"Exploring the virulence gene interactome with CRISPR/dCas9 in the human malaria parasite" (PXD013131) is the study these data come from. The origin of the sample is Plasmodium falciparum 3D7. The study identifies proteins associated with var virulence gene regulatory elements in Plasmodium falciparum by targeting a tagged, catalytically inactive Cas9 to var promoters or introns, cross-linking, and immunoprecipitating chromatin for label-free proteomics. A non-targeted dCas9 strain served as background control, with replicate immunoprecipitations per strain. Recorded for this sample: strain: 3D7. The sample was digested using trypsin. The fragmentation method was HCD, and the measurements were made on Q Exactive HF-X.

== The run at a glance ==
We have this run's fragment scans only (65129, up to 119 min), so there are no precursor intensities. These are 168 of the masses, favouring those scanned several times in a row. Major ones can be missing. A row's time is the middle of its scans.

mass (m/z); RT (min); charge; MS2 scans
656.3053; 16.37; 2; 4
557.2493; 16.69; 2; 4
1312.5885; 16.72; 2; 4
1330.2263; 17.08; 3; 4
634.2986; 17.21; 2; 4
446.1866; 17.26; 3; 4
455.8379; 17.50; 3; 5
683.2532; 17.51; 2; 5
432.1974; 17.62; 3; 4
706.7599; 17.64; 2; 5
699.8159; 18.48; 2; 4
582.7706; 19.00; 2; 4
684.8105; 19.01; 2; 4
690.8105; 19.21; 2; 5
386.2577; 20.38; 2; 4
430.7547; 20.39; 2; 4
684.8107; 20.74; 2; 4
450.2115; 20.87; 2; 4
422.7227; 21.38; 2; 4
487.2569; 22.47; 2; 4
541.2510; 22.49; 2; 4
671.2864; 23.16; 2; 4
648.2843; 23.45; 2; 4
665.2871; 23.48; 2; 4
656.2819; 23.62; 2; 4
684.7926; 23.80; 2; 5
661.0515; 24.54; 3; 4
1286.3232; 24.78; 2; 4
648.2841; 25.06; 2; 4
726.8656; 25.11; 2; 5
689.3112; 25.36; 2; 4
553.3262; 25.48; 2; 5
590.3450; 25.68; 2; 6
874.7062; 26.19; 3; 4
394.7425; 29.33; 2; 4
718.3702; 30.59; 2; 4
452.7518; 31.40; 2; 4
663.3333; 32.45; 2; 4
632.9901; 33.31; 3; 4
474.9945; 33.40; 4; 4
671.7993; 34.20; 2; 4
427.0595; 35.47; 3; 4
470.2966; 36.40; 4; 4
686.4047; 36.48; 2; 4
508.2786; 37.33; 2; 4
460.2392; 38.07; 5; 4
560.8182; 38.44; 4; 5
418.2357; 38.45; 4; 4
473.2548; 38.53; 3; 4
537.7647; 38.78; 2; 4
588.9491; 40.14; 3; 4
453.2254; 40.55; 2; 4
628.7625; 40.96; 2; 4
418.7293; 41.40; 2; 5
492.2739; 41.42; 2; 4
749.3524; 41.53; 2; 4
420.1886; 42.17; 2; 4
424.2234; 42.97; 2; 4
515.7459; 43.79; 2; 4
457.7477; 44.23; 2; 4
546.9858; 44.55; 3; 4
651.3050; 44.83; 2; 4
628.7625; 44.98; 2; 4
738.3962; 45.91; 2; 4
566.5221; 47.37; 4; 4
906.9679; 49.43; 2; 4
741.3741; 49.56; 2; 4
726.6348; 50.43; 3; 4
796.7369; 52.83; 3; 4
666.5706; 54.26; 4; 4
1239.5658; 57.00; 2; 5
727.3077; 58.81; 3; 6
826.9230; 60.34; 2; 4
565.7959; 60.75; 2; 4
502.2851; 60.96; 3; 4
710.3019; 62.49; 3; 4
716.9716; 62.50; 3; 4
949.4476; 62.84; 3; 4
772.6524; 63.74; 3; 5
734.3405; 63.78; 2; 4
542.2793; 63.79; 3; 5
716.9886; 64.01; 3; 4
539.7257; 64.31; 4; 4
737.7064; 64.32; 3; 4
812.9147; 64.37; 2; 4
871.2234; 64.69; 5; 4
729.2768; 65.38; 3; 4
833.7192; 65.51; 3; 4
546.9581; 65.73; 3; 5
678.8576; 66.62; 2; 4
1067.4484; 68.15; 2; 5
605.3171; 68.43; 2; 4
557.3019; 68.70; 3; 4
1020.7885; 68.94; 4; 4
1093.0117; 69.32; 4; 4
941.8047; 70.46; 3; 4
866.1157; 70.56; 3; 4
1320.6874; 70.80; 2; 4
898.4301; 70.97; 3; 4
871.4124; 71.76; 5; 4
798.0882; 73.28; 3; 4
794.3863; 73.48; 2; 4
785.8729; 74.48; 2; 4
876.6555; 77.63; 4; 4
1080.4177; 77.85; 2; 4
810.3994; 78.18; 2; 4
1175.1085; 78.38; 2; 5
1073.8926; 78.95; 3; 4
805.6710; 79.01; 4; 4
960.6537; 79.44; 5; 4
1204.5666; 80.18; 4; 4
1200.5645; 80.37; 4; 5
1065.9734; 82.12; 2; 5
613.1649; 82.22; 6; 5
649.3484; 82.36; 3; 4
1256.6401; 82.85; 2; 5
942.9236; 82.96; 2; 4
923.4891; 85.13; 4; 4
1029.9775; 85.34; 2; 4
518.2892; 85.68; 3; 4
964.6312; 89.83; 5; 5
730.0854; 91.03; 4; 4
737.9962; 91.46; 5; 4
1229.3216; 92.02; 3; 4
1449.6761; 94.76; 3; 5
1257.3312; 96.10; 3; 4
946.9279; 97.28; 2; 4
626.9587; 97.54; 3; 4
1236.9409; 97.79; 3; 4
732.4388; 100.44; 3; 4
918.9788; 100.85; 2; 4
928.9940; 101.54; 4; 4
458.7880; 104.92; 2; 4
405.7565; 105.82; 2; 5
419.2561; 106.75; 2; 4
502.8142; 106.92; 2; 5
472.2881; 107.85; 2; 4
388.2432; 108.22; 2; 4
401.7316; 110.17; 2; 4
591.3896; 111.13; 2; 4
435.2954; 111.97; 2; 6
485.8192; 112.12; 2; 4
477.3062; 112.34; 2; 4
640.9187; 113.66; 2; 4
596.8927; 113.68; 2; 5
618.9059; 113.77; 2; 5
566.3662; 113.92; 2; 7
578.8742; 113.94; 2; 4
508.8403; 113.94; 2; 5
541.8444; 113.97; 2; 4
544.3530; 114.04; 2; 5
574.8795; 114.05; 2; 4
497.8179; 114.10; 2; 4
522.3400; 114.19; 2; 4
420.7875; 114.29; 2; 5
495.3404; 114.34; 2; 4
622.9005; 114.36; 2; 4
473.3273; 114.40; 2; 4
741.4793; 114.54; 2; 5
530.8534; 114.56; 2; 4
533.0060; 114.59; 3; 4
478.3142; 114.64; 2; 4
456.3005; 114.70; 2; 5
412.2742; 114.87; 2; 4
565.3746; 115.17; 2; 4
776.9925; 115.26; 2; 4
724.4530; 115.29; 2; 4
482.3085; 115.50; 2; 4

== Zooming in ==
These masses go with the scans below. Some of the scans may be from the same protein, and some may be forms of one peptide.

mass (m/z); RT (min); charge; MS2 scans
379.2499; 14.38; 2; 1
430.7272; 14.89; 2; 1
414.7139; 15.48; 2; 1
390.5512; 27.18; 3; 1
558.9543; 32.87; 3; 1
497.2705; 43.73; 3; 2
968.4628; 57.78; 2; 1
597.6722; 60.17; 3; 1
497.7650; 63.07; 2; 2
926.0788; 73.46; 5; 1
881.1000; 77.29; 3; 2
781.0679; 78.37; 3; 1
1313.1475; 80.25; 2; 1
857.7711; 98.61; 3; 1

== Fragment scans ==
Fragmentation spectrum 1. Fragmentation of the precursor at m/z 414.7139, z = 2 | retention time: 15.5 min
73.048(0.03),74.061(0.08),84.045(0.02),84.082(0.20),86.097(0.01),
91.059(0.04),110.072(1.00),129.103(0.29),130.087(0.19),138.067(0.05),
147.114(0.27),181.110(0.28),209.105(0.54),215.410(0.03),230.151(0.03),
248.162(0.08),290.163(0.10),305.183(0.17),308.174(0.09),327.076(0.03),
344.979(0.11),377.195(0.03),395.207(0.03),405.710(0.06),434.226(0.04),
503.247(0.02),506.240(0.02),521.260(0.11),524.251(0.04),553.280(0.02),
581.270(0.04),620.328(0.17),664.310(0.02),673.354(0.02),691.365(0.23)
Assigned peaks:
147.11	y1 +K
248.16	y2 +T
305.18	y3 +G
434.23	y4 +E
521.26	y5 +S
620.33	y6 +V
691.37	y7 +A
209.11	b2 +HA
308.17	b3 +V
395.21	b4 +S
524.25	b5 +E
581.27	b6 +G
129.10	y1-H2O
130.09	y1-NH3
230.15	y2-H2O
503.25	y5-H2O
673.35	y7-H2O
290.16	b3-H2O
377.20	b4-H2O
506.24	b5-H2O
664.31	b7-H2O
181.11	a2
553.28	a6
405.71	precursor-H2O²⁺
74.06	Imm-T
84.05	Imm-E-H2O
84.08	Imm-K-NH3
110.07	Imm-H
Sequence: HAVSEGTK (99%)
Protein: Histone H2B (PF3D7_1105100, Q8IIV1)

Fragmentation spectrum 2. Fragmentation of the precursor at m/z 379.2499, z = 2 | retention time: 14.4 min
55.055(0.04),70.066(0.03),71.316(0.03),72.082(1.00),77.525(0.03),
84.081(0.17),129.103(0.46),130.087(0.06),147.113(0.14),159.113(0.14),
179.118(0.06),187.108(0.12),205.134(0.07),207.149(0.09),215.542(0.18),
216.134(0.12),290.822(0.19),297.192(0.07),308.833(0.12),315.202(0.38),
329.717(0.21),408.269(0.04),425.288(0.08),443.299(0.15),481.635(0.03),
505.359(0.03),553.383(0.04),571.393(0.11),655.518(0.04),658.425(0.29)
Assigned peaks:
147.11	y1 +K
571.39	y5
658.43	y6 +S
329.72	y6²⁺
187.11	b2 +VS
315.20	b3 +K
443.30	b4 +K
129.10	y1-H2O
130.09	y1-NH3
297.19	b3-H2O
425.29	b4-H2O
159.11	a2
216.13	internal SK
70.07	Imm-P
72.08	Imm-V
84.08	Imm-K-NH3
Sequence: VSKKPAK (99%)
Protein: Histone H2B (PF3D7_1105100, Q8IIV1)

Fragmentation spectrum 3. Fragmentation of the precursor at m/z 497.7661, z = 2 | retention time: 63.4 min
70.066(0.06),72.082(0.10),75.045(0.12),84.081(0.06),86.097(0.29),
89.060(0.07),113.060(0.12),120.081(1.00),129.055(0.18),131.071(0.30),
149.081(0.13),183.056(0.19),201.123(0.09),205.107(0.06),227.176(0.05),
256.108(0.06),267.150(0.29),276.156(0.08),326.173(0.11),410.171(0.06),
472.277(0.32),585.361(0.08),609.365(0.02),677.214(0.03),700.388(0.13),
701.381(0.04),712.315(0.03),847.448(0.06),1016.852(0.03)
Assigned peaks:
276.16	y2 +EK
472.28	y4 +PV
585.36	y5 +I
700.39	y6 +D
847.45	y7 +F
410.17	b3 +FFD
267.15	a2
326.17	internal DIP
70.07	Imm-P
72.08	Imm-V
84.08	Imm-K-NH3
86.10	Imm-L/I
120.08	Imm-F
Sequence: FFDIPVEK (99%)
Protein: Alanine--tRNA ligase (PF3D7_1367700, Q8ID31)

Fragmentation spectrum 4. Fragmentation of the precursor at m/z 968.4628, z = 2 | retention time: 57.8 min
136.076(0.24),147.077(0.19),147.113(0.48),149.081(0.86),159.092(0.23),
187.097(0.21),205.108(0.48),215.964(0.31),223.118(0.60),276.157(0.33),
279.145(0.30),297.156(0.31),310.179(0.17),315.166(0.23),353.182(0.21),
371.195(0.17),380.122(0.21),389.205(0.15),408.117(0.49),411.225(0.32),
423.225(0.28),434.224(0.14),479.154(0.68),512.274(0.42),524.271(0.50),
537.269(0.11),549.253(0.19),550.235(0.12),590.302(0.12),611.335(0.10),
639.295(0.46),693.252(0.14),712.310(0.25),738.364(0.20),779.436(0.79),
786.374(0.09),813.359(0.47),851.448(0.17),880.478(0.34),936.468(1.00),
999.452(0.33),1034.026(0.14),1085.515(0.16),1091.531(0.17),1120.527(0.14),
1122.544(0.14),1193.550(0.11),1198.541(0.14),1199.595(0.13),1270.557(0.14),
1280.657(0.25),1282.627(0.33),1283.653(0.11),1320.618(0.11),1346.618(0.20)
Assigned peaks:
147.11	y1 +K
276.16	y2 +E
423.23	y3 +F
524.27	y4 +T
639.30	y5 +D
738.36	y6 +V
851.45	y7 +L
1199.60	y10 +NSF
1346.62	y11 +M[+15.9949]
590.30	b5
1198.54	b10
1282.63	y11-CH4SO
936.47	precursor-CH4SO²⁺
Sequence: KSM[+15.9949]NIM[+15.9949]NSFLVDTFEK (99%)
Protein: Histone H2B (PF3D7_1105100, Q8IIV1)

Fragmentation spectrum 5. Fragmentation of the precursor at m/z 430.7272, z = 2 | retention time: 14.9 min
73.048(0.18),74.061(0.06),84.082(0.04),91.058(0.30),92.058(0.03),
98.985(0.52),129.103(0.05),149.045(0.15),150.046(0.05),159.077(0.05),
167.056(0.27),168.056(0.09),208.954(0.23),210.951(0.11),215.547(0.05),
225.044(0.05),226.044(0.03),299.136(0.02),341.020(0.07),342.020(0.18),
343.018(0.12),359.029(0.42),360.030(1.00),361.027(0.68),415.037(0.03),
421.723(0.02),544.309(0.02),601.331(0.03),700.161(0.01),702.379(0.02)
Assigned peaks:
544.31	y5
601.33	y6 +G
702.38	y7 +T
159.08	b2 +TG
129.10	y1-H2O
299.14	b4-H2O
74.06	a1
421.72	precursor-H2O²⁺
84.08	Imm-K-NH3
Sequence: TGTGPDGKK (90%)
Protein: Histone H2B (PF3D7_1105100, Q8IIV1)

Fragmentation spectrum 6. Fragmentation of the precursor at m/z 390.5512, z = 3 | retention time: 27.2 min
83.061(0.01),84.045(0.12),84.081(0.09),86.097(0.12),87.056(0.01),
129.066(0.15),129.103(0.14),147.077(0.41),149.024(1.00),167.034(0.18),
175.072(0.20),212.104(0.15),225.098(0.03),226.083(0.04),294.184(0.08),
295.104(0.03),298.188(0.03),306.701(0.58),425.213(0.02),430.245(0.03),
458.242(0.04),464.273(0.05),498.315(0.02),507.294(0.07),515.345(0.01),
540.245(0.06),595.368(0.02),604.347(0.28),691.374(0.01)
Assigned peaks:
515.35	y4
306.70	y5²⁺ +P
464.27	y8²⁺ +SID
498.32	y4-NH3
595.37	y5-NH3
298.19	y5-NH3²⁺
225.10	b2-H2O
226.08	b2-NH3
425.21	b4-H2O
540.25	b5-H2O
84.05	Imm-Q-NH3
86.10	Imm-L/I
87.06	Imm-N
Sequence: QNSIDPALRR (90%)
Protein: Cell division cycle protein 48 homologue, putative (PF3D7_0619400, C6KT34)

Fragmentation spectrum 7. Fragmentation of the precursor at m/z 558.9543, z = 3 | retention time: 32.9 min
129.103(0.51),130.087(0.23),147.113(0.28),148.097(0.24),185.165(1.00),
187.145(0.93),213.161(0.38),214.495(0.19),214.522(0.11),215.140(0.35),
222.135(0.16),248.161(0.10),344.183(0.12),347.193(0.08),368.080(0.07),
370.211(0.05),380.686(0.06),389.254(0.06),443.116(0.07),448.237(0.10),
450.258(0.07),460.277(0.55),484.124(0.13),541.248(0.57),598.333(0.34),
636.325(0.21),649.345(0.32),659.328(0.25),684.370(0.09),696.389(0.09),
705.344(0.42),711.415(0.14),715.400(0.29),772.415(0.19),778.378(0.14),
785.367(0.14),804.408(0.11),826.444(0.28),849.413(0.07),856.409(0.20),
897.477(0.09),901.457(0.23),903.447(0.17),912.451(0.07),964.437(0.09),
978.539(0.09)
Assigned peaks:
147.11	y1 +K
389.25	y3 +NK
649.35	y5 +EM
778.38	y6 +E
849.41	y7 +A
964.44	y8 +D
598.33	b6
711.42	b7 +I
826.44	b8 +D
897.48	b9 +A
129.10	y1-H2O
130.09	y1-NH3
380.69	y6-H2O²⁺
Sequence: AAIRDAIDAEEMNKK (99%)
Protein: Cell division cycle protein 48 homologue, putative (PF3D7_0619400, C6KT34)

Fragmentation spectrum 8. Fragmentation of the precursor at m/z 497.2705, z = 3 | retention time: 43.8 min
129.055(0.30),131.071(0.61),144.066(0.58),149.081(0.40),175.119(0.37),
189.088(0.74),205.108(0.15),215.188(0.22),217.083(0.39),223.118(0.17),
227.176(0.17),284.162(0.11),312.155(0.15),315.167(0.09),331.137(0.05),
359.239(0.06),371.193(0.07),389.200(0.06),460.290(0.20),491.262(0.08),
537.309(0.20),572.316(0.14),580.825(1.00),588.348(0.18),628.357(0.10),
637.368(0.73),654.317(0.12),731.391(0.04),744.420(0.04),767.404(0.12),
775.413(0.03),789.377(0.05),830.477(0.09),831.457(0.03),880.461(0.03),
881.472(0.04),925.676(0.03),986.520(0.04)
Assigned peaks:
175.12	y1 +R
359.24	y3 +AI
460.29	y4 +T
588.35	y5 +Q
830.48	y7 +EI
537.31	y9²⁺ +SR
580.83	y10²⁺ +S
637.37	y11²⁺ +L
217.08	b2 +DT
789.38	b7
572.32	y10-NH3²⁺
628.36	y11-H2O²⁺
312.16	b3-H2O
189.09	a2
371.19	internal EIQ
Sequence: DTLSSREIQTAIR (99%)
Protein: Histone H2B (PF3D7_1105100, Q8IIV1)

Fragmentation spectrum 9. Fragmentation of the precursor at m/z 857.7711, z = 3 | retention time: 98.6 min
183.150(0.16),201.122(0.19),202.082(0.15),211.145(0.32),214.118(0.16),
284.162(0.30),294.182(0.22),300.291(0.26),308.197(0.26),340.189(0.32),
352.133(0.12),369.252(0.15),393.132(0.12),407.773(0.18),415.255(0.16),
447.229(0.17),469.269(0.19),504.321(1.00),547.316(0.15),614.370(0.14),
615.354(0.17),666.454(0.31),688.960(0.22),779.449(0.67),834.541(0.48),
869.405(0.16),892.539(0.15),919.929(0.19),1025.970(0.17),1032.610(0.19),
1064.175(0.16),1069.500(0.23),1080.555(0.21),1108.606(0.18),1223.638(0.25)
Assigned peaks:
294.18	y2 +FK
504.32	y4 +PI
779.45	y6 +FQ
892.54	y7 +L
1108.61	y9 +TD
1223.64	y10 +D
415.26	b4
615.35	y5-NH3
284.16	b3-H2O
Sequence: ITSILQNVDSNYDTDLFQPIFK (90%)
Protein: Alanine--tRNA ligase (PF3D7_1367700, Q8ID31)

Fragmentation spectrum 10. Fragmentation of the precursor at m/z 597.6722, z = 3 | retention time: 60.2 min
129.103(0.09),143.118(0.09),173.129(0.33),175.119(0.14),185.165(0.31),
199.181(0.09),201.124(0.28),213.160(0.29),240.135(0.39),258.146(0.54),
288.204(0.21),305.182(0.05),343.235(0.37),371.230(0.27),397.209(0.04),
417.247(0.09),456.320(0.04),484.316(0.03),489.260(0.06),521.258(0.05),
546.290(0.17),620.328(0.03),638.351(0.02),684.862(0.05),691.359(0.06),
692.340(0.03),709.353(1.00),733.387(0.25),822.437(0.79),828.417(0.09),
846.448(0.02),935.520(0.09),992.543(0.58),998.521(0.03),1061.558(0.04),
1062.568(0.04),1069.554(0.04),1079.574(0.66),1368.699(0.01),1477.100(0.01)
Relative to scan 1, the neutral mass is about 962.58 Da heavier. Recurring here: that scan's y3, y5, y6 and y7.
Assigned peaks:
305.18	y3 +GTK
521.26	y5 +SE
620.33	y6 +V
691.36	y7 +A
828.42	y8 +H
998.52	y9 +K[+42.0106]
1069.55	y10 +A
1368.70	y13 +GEL
684.86	y13²⁺
733.39	y14²⁺ +P
489.26	y14³⁺
213.16	b2 +LV
129.10	y1-H2O
185.17	a2
143.12	Imm-K(ac)
Sequence: LVLPGELAK[+42.0106]HAVSEGTK (90%)
Protein: Histone H2B (PF3D7_1105100, Q8IIV1)

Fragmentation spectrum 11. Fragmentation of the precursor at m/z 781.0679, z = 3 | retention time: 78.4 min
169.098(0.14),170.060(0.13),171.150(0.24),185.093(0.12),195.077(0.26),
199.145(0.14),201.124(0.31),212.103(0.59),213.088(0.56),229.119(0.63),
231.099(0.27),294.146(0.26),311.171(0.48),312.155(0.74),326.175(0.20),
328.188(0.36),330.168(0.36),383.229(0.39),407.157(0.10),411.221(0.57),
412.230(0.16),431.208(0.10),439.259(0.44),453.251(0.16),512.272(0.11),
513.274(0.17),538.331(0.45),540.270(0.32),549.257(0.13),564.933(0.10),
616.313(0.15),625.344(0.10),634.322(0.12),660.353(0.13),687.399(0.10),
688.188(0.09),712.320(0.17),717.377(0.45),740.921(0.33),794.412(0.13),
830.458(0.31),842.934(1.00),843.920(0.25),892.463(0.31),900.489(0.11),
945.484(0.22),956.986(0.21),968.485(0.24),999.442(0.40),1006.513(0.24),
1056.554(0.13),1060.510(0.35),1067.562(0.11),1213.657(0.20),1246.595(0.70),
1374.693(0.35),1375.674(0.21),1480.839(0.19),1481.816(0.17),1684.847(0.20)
Assigned peaks:
660.35	y6
717.38	y7 +G
830.46	y8 +I
945.48	y9 +D
1060.51	y10 +D
1246.60	y11 +W
1374.69	y12 +K
794.41	y14²⁺ +NV
1684.85	y15 +P
842.93	y15²⁺
892.46	y16²⁺ +V
956.99	y17²⁺ +E
1006.51	y18²⁺ +V
231.10	b2 +ET
330.17	b3 +V
213.09	b2-H2O
312.16	b3-H2O
411.22	b4-H2O
540.27	b5-H2O
171.15	internal VV-CO
199.15	internal VV
201.12	internal TV
212.10	internal PN
229.12	internal VE
311.17	internal VPN
328.19	internal VVE
625.34	internal PNVKW
Sequence: ETVVEVPNVKWDDIGGLDEVK (99%)
Protein: Cell division cycle protein 48 homologue, putative (PF3D7_0619400, C6KT34)

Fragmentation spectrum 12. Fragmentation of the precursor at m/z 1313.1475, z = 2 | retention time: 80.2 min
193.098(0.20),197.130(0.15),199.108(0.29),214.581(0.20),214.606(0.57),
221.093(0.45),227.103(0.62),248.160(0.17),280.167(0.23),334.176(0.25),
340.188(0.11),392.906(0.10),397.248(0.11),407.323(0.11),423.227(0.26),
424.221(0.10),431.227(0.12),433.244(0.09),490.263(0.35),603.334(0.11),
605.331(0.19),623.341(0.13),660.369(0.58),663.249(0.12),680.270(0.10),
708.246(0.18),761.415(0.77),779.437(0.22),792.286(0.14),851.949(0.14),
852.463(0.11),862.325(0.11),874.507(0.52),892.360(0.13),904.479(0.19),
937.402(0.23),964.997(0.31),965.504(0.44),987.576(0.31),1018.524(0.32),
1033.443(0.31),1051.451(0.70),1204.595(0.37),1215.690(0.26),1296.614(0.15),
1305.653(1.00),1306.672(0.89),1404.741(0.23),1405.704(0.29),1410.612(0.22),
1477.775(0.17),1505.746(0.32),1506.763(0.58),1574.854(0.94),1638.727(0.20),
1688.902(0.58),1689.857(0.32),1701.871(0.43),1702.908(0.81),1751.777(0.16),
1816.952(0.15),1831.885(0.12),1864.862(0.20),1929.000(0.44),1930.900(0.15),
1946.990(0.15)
Assigned peaks:
248.16	y2 +TK
433.24	y4 +NA
490.26	y5 +G
603.33	y6 +L
660.37	y7 +G
761.42	y8 +T
874.51	y9 +I
987.58	y10 +I
1215.69	y12 +EV
1477.78	y14 +FD
1574.85	y15 +P
1688.90	y16 +N
1816.95	y17 +K
680.27	b6
937.40	b8 +EK
1051.45	b9 +N
1410.61	b12 +PFD
1638.73	b14 +EV
1751.78	b15 +I
1864.86	b16 +I
1929.00	y18-NH3
965.00	y18-NH3²⁺
663.25	b6-NH3
792.29	b7-NH3
1033.44	b9-H2O
965.50	y18-NH3²⁺ iso1
Sequence: MFTGNEEKNPFDEVIITGLGNATK (99%)
Protein: Endonuclease ALBA3 (ALBA3, Q8IJX8)

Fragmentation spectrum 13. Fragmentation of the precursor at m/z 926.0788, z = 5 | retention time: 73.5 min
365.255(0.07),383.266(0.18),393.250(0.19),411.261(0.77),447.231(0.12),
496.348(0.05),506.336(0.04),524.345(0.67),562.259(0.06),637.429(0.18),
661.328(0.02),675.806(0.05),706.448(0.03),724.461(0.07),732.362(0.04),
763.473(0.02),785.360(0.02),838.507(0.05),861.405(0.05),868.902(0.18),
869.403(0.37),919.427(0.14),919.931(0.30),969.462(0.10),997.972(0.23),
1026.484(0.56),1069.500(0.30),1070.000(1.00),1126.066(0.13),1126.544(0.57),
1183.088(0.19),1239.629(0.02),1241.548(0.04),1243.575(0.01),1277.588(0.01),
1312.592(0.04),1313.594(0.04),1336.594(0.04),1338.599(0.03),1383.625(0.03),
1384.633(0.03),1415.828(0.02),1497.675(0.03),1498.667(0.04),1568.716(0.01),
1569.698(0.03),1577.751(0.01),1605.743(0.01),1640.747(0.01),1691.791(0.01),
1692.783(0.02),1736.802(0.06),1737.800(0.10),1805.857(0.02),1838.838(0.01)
Assigned peaks: -
Sequence: no confident match

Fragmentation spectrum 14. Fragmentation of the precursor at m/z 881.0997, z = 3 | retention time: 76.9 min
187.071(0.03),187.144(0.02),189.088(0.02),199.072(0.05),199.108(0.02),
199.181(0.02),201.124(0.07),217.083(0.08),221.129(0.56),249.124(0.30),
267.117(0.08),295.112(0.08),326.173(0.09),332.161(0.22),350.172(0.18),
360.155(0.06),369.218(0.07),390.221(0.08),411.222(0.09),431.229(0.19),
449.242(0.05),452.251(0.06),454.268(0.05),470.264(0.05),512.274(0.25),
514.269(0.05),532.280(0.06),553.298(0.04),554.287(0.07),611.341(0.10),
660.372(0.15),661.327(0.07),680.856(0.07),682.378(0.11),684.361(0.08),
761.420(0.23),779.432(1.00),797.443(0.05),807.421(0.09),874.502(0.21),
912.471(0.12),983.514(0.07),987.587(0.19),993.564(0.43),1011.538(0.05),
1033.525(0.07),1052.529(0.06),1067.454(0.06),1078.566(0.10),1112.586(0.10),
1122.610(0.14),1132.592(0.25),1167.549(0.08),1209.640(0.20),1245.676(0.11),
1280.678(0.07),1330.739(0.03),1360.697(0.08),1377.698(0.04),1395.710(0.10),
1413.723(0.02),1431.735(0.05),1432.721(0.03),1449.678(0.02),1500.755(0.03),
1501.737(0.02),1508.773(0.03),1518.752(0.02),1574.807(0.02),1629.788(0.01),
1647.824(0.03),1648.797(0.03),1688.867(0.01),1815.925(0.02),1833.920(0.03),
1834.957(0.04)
Relative to scan 12, this peptide measures about 16.00 Da heavier. Recurring here: that scan's y7, y8, y9 and y10. Shifted by that mass: scan 12's b9 to 1067.45.
Assigned peaks:
660.37	y7
761.42	y8 +T
874.50	y9 +I
987.59	y10 +I
1330.74	y13 +DEV
295.11	b2 +M[+15.9949]F
1067.45	b9
332.16	b3-CH4SO
267.12	a2
Sequence: M[+15.9949]FTGNEEKNPFDEVIITGLGNATK (90%)
Protein: Endonuclease ALBA3 (ALBA3, Q8IJX8)
Likely co-fragmented peptide: TFTVTEKPEVIDASELTPAVTTYK, charge 3, m/z 880.79; its peaks: b2 249.12, b3 350.17, b4 449.24, y4 512.27, y5 611.34, y6 682.38, y7 779.43, y9 993.56, b9 1033.53, y10 1122.61, b10 1132.59, y11 1209.64, b11 1245.68, y12 1280.68, y13 1395.71, b13 1431.74, b15 1647.82

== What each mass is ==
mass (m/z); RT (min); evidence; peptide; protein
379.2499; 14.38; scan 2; VSKKPAK; Histone H2B (Q8IIV1)
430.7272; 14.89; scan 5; TGTGPDGKK; Histone H2B (Q8IIV1)
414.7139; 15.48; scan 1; HAVSEGTK; Histone H2B (Q8IIV1)
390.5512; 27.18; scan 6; QNSIDPALRR; Cell division cycle protein 48 homologue, putative (C6KT34)
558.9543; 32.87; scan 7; AAIRDAIDAEEMNKK; Cell division cycle protein 48 homologue, putative (C6KT34)
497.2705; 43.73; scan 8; DTLSSREIQTAIR; Histone H2B (Q8IIV1)
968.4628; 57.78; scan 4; KSM[+15.9949]NIM[+15.9949]NSFLVDTFEK; Histone H2B (Q8IIV1)
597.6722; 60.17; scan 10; LVLPGELAK[+42.0106]HAVSEGTK; Histone H2B (Q8IIV1)
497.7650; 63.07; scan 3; FFDIPVEK; Alanine--tRNA ligase (Q8ID31)
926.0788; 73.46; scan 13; unknown; -
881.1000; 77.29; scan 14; M[+15.9949]FTGNEEKNPFDEVIITGLGNATK; ALBA3
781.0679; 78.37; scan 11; ETVVEVPNVKWDDIGGLDEVK; Cell division cycle protein 48 homologue, putative (C6KT34)
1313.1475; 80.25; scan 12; MFTGNEEKNPFDEVIITGLGNATK; ALBA3
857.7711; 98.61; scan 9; ITSILQNVDSNYDTDLFQPIFK; Alanine--tRNA ligase (Q8ID31)

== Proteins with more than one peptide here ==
- Scans 1, 2, 4, 5, 8 and 10: 6 peptides of Histone H2B (PF3D7_1105100, Q8IIV1). These scans cover residues 2-8, 12-20, 50-65 and 80-109 of its 117 residues.
- Scans 3 and 9: 2 peptides of Alanine--tRNA ligase (PF3D7_1367700, Q8ID31). These scans cover residues 631-652 and 851-858 of its 1408 residues.
- Scans 6, 7 and 11: 3 peptides of Cell division cycle protein 48 homologue, putative (PF3D7_0619400, C6KT34). These scans cover residues 353-362, 469-489 and 700-714 of its 828 residues.